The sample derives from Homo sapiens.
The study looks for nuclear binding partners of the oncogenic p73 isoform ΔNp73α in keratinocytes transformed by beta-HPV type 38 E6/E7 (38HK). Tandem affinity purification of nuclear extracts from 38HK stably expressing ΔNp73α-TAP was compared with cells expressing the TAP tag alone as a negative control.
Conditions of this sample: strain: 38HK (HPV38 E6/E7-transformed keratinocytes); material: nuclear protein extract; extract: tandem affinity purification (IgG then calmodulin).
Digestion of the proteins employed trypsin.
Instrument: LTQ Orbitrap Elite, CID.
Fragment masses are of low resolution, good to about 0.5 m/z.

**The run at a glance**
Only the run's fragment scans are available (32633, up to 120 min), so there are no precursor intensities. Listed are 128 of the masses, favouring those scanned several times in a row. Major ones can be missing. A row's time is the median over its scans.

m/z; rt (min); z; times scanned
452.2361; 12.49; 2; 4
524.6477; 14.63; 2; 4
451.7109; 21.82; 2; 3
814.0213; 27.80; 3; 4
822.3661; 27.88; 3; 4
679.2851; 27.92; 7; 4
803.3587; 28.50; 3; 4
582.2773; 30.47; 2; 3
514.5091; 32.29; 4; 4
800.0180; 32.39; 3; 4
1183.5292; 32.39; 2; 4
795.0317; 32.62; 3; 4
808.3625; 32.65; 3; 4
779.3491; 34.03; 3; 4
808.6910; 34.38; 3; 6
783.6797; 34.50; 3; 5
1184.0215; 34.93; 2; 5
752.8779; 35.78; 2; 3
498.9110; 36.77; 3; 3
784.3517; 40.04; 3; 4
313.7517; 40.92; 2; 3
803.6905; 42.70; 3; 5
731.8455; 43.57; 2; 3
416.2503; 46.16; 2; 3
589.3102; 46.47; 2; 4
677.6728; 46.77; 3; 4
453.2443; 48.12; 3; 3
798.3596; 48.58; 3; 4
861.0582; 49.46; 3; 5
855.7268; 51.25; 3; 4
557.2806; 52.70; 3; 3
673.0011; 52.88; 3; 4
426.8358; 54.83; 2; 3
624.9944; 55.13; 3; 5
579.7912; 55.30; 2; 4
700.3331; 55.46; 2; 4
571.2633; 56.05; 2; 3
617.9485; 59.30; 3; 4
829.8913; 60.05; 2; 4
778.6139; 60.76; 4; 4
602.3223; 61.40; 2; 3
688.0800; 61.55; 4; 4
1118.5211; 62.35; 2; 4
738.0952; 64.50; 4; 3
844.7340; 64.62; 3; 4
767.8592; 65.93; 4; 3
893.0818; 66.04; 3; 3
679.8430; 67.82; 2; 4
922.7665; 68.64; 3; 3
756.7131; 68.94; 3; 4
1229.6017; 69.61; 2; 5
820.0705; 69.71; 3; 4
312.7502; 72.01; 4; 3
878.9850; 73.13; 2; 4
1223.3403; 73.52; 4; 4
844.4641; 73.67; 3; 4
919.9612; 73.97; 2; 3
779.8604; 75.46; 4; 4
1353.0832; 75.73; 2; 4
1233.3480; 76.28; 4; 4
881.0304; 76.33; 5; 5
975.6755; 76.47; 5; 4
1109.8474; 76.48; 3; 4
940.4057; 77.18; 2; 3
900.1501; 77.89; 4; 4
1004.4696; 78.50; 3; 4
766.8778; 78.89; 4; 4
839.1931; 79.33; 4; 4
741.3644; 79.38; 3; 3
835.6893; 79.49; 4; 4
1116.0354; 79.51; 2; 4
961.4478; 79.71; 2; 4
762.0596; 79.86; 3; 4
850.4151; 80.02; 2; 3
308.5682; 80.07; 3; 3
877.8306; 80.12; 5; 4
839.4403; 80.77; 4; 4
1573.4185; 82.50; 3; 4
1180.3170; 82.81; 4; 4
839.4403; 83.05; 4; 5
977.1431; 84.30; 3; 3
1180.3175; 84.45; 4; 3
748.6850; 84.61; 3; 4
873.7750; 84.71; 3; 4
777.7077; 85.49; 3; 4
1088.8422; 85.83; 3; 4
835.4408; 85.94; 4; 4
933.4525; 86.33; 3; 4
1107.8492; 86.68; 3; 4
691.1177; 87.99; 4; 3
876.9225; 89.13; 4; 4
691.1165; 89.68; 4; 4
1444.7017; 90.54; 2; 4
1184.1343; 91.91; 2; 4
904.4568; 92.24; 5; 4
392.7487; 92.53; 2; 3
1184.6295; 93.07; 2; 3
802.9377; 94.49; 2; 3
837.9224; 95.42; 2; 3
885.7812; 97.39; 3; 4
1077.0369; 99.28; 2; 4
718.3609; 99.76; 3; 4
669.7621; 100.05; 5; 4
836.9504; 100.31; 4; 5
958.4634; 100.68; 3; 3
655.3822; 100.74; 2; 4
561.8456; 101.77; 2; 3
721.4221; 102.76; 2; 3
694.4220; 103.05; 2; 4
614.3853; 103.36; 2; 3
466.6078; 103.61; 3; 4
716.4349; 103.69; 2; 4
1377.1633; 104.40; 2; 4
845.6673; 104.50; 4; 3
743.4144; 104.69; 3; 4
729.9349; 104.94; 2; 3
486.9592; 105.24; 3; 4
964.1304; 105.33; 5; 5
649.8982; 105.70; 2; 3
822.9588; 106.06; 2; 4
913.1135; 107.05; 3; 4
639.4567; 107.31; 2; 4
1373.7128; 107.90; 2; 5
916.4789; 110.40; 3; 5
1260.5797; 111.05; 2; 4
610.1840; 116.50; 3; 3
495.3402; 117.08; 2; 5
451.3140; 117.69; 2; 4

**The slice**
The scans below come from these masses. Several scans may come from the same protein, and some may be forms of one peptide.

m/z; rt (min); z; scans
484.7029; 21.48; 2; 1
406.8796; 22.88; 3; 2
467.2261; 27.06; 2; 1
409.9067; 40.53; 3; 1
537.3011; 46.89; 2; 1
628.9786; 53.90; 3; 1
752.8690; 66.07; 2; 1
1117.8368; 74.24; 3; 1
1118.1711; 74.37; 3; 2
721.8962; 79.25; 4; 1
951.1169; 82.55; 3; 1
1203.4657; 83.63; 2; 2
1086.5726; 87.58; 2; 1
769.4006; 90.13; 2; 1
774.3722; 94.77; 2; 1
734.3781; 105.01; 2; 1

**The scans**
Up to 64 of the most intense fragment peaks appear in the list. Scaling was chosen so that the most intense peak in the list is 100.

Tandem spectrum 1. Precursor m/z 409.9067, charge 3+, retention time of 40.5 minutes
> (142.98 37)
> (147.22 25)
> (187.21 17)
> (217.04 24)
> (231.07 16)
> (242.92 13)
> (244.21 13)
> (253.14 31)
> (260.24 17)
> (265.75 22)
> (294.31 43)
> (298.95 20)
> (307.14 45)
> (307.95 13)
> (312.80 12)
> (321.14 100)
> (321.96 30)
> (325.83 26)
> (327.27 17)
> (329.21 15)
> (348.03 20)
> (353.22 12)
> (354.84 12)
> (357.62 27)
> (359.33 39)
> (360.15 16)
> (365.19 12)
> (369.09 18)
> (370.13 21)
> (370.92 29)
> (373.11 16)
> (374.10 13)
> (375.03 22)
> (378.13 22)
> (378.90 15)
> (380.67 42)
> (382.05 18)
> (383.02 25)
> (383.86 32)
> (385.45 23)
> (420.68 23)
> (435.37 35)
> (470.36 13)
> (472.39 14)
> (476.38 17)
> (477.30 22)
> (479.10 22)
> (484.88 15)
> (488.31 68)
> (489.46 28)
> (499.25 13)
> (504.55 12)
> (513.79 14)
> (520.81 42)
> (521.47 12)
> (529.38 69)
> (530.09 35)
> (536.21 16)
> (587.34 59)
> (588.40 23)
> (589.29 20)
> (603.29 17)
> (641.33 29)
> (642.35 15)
Sequence: [Carbamidomethyl]-IREGQVEVLK
How sure: likely, 70%
Lower-ranked matches: none of these (unlikely, 30%)
Annotated peaks: 260.24 y2+, 294.31 y5++, 321.14 b5++, 327.27 b2+, 359.33 y3+, 370.92 b6++, 435.37 b7++, 484.88 b8++, 488.31 y4+, 489.46 y4+ iso1, 529.38 y9++, 587.34 y5+, 588.40 y5+ iso1, 641.33 b5+, 642.35 b5+ iso1

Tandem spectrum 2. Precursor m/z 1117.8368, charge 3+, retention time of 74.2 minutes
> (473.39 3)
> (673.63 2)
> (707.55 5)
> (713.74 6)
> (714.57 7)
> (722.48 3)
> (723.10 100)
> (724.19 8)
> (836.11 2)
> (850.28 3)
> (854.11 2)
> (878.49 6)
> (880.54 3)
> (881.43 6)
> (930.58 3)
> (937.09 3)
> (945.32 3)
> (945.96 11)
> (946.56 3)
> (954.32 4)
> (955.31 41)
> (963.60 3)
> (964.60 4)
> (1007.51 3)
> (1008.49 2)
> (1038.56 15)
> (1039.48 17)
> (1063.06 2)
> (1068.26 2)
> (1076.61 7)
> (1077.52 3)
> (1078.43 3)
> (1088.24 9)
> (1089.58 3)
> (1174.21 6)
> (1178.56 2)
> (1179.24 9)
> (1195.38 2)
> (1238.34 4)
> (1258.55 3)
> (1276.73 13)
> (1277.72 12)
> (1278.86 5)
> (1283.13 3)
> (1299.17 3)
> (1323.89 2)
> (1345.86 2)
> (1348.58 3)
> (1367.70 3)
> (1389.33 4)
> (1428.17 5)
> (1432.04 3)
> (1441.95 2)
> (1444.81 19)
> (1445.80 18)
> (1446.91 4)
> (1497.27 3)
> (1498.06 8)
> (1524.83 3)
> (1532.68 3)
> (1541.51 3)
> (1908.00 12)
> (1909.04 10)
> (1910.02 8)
Sequence: RDNSDFDLLTVSETANEPPQDEGNSFNSPR
How sure: probable, 90%
Annotated peaks: 707.55 y6+, 723.10 y13++, 878.49 y8+, 930.58 y17++, 963.60 b8+, 1007.51 y9+, 1008.49 y9+ iso1, 1038.56 y19++, 1076.61 b9+, 1077.52 b9+ iso1, 1088.24 y20++, 1195.38 y22++, 1276.73 b11+, 1277.72 b11+ iso1, 1444.81 y13+, 1445.80 y13+ iso1, 1497.27 b27++, 1908.00 b17+, 1909.04 b17+ iso1

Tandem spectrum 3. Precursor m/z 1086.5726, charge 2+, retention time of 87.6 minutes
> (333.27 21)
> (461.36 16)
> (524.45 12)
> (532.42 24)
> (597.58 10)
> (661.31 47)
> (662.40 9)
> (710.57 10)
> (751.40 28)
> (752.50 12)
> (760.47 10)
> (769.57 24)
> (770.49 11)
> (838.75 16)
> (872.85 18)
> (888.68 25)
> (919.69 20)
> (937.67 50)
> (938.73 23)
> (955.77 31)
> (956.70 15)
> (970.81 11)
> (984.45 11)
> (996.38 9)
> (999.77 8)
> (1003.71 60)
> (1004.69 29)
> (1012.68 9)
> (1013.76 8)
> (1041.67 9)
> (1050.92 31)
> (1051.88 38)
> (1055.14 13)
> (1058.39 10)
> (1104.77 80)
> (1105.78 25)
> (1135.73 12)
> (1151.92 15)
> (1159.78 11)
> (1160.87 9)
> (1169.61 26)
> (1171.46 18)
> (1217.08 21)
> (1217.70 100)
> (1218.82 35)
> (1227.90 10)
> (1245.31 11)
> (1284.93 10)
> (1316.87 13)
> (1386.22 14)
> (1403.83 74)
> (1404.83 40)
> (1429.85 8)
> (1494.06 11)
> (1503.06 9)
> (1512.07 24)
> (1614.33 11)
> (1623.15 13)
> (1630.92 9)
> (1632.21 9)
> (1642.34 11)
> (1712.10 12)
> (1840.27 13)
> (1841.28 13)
Sequence: ESLVLQVSVLTDQVEAQGEK
How sure: confident, 99%
Annotated peaks: 333.27 y3+, 461.36 y4+, 524.45 b5-H2O+, 532.42 y5+, 661.31 y6+, 662.40 y6+ iso1, 760.47 y7+, 769.57 b7+, 770.49 b7+ iso1, 838.75 b8-H2O+, 872.85 y16++, 888.68 y8+, 937.67 b9-H2O+, 955.77 b9+, 956.70 b9+ iso1, 1003.71 y9+, 1004.69 y9+ iso1, 1104.77 y10+, 1105.78 y10+ iso1, 1151.92 b11-H2O+, 1217.70 y11+, 1218.82 y11+ iso1, 1284.93 b12+, 1316.87 y12+, 1403.83 y13+, 1404.83 y13+ iso1, 1494.06 b14-H2O+, 1503.06 y14+, 1512.07 b14+, 1630.92 y15+, 1712.10 b16+, 1840.27 b17+, 1841.28 b17+ iso1

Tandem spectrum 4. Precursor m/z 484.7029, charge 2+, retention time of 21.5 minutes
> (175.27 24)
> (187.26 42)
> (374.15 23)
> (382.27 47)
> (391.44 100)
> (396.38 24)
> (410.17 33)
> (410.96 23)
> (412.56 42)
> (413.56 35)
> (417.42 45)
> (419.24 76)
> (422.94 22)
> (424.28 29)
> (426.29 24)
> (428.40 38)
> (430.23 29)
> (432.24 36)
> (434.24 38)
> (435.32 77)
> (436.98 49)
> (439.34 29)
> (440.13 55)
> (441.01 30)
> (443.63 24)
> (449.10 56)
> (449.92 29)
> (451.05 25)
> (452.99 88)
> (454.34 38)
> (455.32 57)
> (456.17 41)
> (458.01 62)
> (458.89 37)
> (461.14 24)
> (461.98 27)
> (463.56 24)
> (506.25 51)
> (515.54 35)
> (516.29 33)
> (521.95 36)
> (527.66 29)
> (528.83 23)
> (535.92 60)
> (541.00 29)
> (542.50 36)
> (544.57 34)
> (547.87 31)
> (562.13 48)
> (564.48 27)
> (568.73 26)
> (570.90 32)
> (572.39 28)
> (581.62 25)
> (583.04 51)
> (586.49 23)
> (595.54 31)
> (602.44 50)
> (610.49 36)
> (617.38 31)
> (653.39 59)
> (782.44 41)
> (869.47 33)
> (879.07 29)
Sequence: VSEM[Oxidation]DSER
How sure: confident, 99%
Annotated peaks: 175.27 y1+, 187.26 b2+, 391.44 y3+, 426.29 y7-H2O++, 506.25 y4+, 653.39 y5+, 782.44 y6+, 869.47 y7+

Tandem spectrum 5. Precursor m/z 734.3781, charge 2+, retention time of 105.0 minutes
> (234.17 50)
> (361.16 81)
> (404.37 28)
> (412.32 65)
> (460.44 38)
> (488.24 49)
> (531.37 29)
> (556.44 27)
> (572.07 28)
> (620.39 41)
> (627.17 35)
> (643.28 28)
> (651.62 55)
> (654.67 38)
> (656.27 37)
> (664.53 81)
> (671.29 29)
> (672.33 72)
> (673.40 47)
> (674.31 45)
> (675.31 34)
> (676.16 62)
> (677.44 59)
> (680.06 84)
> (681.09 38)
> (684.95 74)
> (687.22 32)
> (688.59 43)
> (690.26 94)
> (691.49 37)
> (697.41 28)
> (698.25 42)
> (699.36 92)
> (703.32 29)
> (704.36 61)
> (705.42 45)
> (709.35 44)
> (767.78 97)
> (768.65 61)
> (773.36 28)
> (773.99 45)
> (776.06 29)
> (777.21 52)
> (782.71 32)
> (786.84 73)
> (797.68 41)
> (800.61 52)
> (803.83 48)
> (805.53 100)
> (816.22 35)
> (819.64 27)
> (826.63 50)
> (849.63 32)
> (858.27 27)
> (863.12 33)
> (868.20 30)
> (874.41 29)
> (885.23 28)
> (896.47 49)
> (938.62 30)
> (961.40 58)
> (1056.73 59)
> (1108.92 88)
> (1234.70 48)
Sequence: [Carbamyl]-AALLNFDEFAVSK
How sure: unlikely, 25%
Lower-ranked matches: none of these (likely, 75%)
Annotated peaks: 234.17 y2+, 404.37 y4+, 412.32 b4+, 677.44 y12++, 1056.73 y9+, 1234.70 b11+

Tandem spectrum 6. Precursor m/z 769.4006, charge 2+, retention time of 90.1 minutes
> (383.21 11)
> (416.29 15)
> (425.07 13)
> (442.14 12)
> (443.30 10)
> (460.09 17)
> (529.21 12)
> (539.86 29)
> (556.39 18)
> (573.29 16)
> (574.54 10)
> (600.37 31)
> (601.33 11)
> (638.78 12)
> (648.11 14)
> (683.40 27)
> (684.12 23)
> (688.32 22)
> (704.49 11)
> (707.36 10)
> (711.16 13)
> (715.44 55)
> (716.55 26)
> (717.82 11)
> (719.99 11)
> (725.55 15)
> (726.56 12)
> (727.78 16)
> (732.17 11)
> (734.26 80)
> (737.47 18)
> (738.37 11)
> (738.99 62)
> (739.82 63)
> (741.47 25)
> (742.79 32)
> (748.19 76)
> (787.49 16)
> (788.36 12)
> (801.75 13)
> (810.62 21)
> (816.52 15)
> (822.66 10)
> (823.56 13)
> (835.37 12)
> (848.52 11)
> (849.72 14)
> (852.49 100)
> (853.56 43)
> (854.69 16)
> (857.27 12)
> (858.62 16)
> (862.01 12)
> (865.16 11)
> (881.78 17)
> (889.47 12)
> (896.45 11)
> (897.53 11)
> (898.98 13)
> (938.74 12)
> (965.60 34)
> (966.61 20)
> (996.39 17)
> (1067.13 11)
Sequence: [Carbamyl]-EATDLLHDALQIR
How sure: probable, 85%
Lower-ranked matches: none of these (unlikely, 15%)
Annotated peaks: 416.29 y3+, 442.14 b4-H2O+, 460.09 b4+, 539.86 y9++, 573.29 b5+, 600.37 y5+, 601.33 y5+ iso1, 648.11 y11++, 683.40 y12++, 715.44 y6+, 716.55 y6+ iso1, 852.49 y7+, 853.56 y7+ iso1, 965.60 y8+, 966.61 y8+ iso1

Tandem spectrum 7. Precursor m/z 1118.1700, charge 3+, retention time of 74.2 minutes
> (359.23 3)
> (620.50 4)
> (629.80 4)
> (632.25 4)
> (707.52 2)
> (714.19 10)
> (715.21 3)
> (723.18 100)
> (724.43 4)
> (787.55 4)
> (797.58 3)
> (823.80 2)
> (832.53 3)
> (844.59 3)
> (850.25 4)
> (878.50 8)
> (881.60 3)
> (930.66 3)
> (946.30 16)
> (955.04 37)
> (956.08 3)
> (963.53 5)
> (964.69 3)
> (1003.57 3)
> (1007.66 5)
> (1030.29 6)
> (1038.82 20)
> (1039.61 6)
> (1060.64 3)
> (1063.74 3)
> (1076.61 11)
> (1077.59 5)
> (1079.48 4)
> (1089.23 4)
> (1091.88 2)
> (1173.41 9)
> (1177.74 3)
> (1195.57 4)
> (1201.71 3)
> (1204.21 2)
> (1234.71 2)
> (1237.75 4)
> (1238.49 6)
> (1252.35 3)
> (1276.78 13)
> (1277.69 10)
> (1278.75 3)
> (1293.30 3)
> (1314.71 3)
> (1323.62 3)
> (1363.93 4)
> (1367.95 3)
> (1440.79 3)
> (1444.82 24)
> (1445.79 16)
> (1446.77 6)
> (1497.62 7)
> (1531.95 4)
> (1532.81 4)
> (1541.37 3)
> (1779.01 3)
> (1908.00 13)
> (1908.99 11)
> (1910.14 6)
Against scan 2, the neutral mass is about 1.00 Da heavier. Recurring here: that scan's b9+, b11+, y6+, y8+, y9+, y13+, y13++ and y19++.
Sequence: RDNSDFDLLTVSETAN[Deamidated]EPPQDEGNSFNSPR
How sure: likely, 75%
Lower-ranked matches: RDNSDFDLLTVSETANEPPQ[Deamidated]DEGNSFNSPR (unlikely, 5%); none of these (unlikely, 20%)
Annotated peaks, assuming the first: 359.23 y3+, 620.50 y5+, 707.52 y6+, 714.19 y13-H2O++, 723.18 y13++, 787.55 y14++, 797.58 b14++, 832.53 b7-H2O+, 878.50 y8+, 881.60 b16-H2O++, 946.30 b17-H2O++, 955.04 b17++, 963.53 b8+, 964.69 b8+ iso1, 1003.57 b18++, 1007.66 y9+, 1038.82 y19++, 1076.61 b9+, 1077.59 b9+ iso1, 1173.41 b21++, 1177.74 b10+, 1252.35 y23++, 1276.78 b11+, 1277.69 b11+ iso1, 1314.71 b24-H2O++, 1323.62 b24++, 1444.82 y13+, 1445.79 y13+ iso1

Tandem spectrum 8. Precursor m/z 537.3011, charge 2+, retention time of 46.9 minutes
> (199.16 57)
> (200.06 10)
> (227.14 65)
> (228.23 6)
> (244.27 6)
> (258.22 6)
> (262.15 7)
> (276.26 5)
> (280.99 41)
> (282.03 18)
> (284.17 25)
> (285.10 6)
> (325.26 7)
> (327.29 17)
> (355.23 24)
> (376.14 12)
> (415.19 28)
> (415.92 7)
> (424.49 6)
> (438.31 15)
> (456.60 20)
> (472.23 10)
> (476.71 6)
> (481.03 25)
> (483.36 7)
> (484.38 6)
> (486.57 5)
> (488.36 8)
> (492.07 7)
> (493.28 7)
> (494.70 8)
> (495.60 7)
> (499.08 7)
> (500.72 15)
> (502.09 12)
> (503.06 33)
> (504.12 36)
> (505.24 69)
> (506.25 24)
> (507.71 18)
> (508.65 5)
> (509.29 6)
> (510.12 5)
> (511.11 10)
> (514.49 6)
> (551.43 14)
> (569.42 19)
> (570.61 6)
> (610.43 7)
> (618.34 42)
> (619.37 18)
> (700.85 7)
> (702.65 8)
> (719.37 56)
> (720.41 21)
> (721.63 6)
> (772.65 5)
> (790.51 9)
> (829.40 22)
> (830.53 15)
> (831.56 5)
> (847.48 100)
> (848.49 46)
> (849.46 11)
Sequence: ILGATIENSR
How sure: confident, 99%
Annotated peaks: 199.16 a2+, 227.14 b2+, 262.15 y2+, 284.17 b3+, 327.29 a4+, 355.23 b4+, 376.14 y3+, 438.31 b5-H2O+, 481.03 y9++, 505.24 y4+, 506.25 y4+ iso1, 551.43 b6-H2O+, 569.42 b6+, 570.61 b6+ iso1, 618.34 y5+, 619.37 y5+ iso1, 719.37 y6+, 720.41 y6+ iso1, 790.51 y7+, 829.40 y8-H2O+, 847.48 y8+, 848.49 y8+ iso1

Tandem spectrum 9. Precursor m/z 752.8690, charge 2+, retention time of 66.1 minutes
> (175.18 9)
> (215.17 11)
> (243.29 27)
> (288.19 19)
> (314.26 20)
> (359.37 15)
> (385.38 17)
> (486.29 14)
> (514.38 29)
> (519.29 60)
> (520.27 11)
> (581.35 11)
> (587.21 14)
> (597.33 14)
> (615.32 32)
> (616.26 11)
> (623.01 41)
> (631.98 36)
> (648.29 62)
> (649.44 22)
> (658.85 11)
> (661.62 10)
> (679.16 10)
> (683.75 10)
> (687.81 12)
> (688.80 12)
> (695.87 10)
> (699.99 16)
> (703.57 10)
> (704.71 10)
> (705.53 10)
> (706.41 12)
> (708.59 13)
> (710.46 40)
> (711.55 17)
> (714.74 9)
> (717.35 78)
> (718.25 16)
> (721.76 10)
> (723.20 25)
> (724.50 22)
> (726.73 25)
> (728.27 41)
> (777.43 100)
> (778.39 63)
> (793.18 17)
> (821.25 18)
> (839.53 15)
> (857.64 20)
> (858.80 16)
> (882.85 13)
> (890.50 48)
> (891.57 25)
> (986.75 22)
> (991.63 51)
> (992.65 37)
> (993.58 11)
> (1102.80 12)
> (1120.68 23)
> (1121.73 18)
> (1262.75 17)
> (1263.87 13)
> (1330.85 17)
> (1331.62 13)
Sequence: LEAAETLEEC[Carbamidomethyl]ALR
How sure: confident, 99%
Annotated peaks: 175.18 y1+, 215.17 a2+, 243.29 b2+, 288.19 y2+, 314.26 b3+, 359.37 y3+, 385.38 b4+, 486.29 a5+, 514.38 b5+, 519.29 y4+, 520.27 y4+ iso1, 597.33 b6-H2O+, 615.32 b6+, 616.26 b6+ iso1, 631.98 y11++, 648.29 y5+, 649.44 y5+ iso1, 710.46 b7-H2O+, 711.55 b7-H2O+ iso1, 728.27 b7+, 777.43 y6+, 778.39 y6+ iso1, 839.53 b8-H2O+, 857.64 b8+, 890.50 y7+, 891.57 y7+ iso1, 991.63 y8+, 992.65 y8+ iso1, 1120.68 y9+, 1121.73 y9+ iso1, 1262.75 y11+, 1263.87 y11+ iso1, 1330.85 b12+

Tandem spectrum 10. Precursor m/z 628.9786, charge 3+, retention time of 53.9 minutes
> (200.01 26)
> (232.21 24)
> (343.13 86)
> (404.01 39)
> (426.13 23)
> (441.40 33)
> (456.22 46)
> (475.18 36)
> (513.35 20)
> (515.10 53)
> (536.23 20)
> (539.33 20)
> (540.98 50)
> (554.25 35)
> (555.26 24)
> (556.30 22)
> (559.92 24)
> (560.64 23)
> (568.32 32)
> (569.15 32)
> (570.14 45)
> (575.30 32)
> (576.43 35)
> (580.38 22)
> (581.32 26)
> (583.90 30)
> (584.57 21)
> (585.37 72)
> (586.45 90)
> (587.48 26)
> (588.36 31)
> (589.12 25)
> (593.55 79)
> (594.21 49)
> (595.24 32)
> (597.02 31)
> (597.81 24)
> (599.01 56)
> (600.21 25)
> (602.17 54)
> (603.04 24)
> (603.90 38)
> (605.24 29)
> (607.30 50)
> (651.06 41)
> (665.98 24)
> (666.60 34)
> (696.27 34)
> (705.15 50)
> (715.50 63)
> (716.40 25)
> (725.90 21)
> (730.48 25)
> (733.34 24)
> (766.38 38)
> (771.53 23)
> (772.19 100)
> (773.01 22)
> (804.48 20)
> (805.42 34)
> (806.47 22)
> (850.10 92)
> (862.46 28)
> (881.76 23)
Sequence: GPEAAGAAAAQQGGYEIPAR
How sure: confident, 99%
Annotated peaks: 343.13 y3+, 426.13 b5+, 456.22 y4+, 536.23 b7-H2O+, 540.98 b13++, 554.25 b7+, 559.92 y10++, 569.15 b14++, 585.37 y5+, 607.30 b8-H2O+, 651.06 b15++, 666.60 y13++, 696.27 b9+, 715.50 b16++, 730.48 y15++, 766.38 y16++, 805.42 y7+, 806.47 y7+ iso1, 862.46 y8+

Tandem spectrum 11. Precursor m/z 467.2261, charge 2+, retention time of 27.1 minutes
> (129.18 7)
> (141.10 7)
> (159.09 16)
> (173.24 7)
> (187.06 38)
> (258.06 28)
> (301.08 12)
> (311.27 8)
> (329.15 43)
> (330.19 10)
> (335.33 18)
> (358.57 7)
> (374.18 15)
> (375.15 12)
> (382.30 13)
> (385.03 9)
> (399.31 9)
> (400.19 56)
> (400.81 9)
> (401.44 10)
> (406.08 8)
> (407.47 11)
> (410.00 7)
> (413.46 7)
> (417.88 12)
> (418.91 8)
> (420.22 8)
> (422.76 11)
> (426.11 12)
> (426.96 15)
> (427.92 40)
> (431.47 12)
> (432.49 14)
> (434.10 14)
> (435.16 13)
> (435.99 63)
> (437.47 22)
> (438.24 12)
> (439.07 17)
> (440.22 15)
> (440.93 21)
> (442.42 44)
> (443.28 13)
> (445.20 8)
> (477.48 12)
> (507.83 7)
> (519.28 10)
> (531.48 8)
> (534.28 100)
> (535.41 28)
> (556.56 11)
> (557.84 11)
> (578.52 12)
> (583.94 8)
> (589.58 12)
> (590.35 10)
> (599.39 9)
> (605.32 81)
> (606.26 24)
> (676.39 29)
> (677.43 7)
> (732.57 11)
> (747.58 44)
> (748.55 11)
Sequence: GEAAAGAAGMK
How sure: confident, 99%
Annotated peaks: 129.18 y1-H2O+, 159.09 a2+, 187.06 b2+, 258.06 b3+, 301.08 a4+, 311.27 b4-H2O+, 329.15 b4+, 335.33 y3+, 374.18 y9++, 400.19 b5+, 406.08 y4+, 534.28 y6+, 535.41 y6+ iso1, 599.39 b8+, 605.32 y7+, 606.26 y7+ iso1, 676.39 y8+, 677.43 y8+ iso1, 747.58 y9+, 748.55 y9+ iso1

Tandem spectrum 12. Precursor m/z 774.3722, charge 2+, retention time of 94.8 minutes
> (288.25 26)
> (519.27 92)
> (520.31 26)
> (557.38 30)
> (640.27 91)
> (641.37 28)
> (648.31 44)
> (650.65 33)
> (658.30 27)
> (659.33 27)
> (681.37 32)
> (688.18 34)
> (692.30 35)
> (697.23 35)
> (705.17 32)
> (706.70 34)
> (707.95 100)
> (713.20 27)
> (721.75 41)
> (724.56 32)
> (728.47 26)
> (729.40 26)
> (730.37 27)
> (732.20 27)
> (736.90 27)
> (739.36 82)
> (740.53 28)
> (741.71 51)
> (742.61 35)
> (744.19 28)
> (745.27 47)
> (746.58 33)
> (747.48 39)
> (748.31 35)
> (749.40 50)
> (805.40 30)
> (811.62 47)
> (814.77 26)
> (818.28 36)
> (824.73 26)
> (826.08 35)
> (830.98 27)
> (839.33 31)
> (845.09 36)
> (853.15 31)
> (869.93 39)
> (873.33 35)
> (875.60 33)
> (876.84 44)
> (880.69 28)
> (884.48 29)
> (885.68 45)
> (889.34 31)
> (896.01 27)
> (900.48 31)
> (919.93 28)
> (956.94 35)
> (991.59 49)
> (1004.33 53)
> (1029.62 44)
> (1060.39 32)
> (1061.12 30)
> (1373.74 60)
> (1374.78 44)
Compared with scan 9, this peptide measures about 43.01 Da heavier. Recurring here: that scan's y2+, y4+, y5+ and y8+. Shifted by that mass: that scan's b5+ to 557.38, b6+ to 658.30, b8+ to 900.48, b12+ to 1373.74.
Sequence: [Carbamyl]-LEAAETLEEC[Carbamidomethyl]ALR
How sure: probable, 85%
Lower-ranked matches: none of these (unlikely, 15%)
Annotated peaks: 288.25 y2+, 519.27 y4+, 520.31 y4+ iso1, 557.38 b5+, 648.31 y5+, 658.30 b6+, 900.48 b8+, 991.59 y8+, 1029.62 b9+, 1373.74 b12+, 1374.78 b12+ iso1

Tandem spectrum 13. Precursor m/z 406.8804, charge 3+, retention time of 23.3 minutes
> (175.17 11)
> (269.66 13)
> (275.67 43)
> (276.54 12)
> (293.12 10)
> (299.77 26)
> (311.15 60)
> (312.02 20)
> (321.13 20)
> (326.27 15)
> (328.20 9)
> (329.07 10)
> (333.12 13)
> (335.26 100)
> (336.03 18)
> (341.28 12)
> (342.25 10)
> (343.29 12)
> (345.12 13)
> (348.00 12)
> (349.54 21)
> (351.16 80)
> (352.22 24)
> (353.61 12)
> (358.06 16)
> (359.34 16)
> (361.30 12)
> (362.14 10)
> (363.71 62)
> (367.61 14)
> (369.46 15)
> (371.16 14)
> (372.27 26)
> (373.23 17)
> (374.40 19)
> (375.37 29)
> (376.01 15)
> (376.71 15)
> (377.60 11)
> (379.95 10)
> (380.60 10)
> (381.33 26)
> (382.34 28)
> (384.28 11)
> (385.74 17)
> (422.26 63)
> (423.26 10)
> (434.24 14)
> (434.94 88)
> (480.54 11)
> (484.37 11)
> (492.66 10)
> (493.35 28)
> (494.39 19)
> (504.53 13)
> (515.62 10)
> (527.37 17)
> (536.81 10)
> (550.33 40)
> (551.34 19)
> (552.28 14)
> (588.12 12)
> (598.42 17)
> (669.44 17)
Sequence: LRGEAAAGAAGM[Oxidation]K
How sure: confident, 99%
Annotated peaks: 275.67 y6++, 299.77 b6++, 311.15 y7++, 335.26 b7++, 351.16 y3+, 352.22 y3+ iso1, 363.71 b8++, 382.34 y9++, 422.26 y4+, 423.26 y4+ iso1, 434.94 b10++, 493.35 y5+, 527.37 b5+, 536.81 b12++, 550.33 y6+, 551.34 y6+ iso1, 598.42 b6+, 669.44 b7+

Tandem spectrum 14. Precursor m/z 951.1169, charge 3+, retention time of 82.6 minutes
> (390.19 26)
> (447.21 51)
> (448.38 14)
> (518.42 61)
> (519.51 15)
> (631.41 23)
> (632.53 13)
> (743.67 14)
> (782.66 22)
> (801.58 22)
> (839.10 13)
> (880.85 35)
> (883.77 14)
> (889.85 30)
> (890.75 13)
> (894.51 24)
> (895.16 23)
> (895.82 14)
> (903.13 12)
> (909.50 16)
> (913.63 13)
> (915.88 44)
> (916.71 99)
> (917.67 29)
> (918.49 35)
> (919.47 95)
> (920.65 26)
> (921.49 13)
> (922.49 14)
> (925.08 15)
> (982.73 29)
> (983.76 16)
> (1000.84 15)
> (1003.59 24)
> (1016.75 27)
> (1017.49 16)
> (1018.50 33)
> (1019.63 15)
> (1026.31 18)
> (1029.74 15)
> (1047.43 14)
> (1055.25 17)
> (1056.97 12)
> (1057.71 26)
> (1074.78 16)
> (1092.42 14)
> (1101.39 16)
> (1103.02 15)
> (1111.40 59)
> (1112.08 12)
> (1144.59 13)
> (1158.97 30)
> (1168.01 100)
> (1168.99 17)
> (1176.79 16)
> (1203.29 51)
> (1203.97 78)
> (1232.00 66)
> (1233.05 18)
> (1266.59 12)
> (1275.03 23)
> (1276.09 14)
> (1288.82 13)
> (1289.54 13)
Sequence: no confident match

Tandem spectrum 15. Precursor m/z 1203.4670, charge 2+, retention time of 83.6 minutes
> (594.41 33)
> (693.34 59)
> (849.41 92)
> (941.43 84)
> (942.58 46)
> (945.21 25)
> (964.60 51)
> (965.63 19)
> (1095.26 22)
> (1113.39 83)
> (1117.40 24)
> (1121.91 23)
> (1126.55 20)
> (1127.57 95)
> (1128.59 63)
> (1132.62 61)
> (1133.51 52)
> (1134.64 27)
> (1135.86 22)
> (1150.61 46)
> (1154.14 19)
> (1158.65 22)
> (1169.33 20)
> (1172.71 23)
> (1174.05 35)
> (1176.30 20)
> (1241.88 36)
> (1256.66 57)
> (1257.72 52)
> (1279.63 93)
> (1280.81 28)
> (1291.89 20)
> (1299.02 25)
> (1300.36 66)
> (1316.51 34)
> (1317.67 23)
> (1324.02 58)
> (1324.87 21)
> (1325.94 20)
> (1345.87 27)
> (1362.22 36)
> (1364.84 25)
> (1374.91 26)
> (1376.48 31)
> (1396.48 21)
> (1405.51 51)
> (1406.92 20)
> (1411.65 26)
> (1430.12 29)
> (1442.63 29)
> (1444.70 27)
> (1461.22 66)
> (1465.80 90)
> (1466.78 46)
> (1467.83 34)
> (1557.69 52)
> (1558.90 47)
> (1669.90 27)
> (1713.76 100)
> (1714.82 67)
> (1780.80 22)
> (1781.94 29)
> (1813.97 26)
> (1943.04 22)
Sequence: [Carbamidomethyl]-DYEEVGVDSVEGEGEEEGEEY
How sure: unlikely, 35%
Lower-ranked matches: none of these (likely, 65%)
Annotated peaks: 594.41 b4+, 693.34 b5+, 849.41 b7+, 941.43 y8+, 942.58 y8+ iso1, 964.60 b8+, 965.63 b8+ iso1, 1127.57 y10+, 1128.59 y10+ iso1, 1132.62 b10-H2O+, 1133.51 b10-H2O+ iso1, 1150.61 b10+, 1256.66 y11+, 1257.72 y11+ iso1, 1279.63 b11+, 1280.81 b11+ iso1, 1442.63 y13+, 1465.80 b13+, 1466.78 b13+ iso1, 1557.69 y14+, 1713.76 y16+, 1714.82 y16+ iso1, 1780.80 b16+, 1781.94 b16+ iso1

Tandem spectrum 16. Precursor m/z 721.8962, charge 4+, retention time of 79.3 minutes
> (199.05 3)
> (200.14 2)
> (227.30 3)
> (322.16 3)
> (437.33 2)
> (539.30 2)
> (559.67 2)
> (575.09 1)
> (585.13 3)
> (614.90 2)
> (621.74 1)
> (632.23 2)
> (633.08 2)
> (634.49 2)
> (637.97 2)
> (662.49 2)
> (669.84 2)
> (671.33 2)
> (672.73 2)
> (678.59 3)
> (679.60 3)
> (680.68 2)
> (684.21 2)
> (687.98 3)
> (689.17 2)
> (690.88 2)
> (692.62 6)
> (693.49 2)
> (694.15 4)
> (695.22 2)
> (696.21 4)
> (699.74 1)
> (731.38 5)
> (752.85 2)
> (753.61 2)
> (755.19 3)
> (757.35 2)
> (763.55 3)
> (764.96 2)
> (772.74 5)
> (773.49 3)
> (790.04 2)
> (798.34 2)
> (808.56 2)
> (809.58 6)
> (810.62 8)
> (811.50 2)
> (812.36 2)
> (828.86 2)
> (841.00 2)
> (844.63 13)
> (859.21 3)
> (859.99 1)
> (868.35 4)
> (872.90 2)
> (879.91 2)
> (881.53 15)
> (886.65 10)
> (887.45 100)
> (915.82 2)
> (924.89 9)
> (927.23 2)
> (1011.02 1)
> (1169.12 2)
Sequence: ILGATIENSRIVLQIDNARLAADDFR
How sure: confident, 99%
Annotated peaks: 199.05 a2+, 227.30 b2+, 322.16 y2+, 437.33 y3+, 634.49 b12++, 694.15 y6+, 809.58 y14++, 859.21 y15++, 881.53 b9-H2O+, 886.65 y24+++, 924.89 y25+++

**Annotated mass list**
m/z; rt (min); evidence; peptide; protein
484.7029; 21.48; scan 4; VSEM[Oxidation]DSER; PPFIBP1
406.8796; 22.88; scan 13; LRGEAAAGAAGM[Oxidation]K; KLC3
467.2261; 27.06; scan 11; GEAAAGAAGMK; KLC3
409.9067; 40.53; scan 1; [Carbamidomethyl]-IREGQVEVLK (uncertain); CAVIN1, if the peptide is right
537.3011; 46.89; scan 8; ILGATIENSR; KRT19 (or a close relative)
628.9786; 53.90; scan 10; GPEAAGAAAAQQGGYEIPAR; KLC3
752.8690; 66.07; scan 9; LEAAETLEEC[Carbamidomethyl]ALR; KLC4
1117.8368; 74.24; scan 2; RDNSDFDLLTVSETANEPPQDEGNSFNSPR; EIF3D
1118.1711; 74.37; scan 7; RDNSDFDLLTVSETAN[Deamidated]EPPQDEGNSFNSPR (site uncertain); EIF3D
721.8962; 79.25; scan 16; ILGATIENSRIVLQIDNARLAADDFR; KRT19 (or a close relative)
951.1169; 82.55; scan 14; not assigned; -
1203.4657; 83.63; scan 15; [Carbamidomethyl]-DYEEVGVDSVEGEGEEEGEEY (only a guess); TUBA1B (or a close relative), if the peptide is right
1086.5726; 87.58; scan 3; ESLVLQVSVLTDQVEAQGEK; PPFIBP1
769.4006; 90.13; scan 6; [Carbamyl]-EATDLLHDALQIR; KLC3
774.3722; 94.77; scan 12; [Carbamyl]-LEAAETLEEC[Carbamidomethyl]ALR; KLC4
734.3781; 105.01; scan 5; [Carbamyl]-AALLNFDEFAVSK (only a guess); FHOD1, if the peptide is right

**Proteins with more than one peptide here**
- Scans 3 and 4: 2 peptides of Liprin-beta-1 (PPFIBP1, Q86W92). These scans cover residues 114-133 and 214-221 of its 1011 residues.
- Scans 6, 10, 11 and 13: 4 peptides of Kinesin light chain 3 (KLC3, Q6P597). These scans cover residues 187-206, 267-279 and 450-462 of its 504 residues.
- Scans 8 and 16: 2 peptides of Keratin, type I cytoskeletal 19 (KRT19, P08727). These scans cover residues 141-166 of its 400 residues.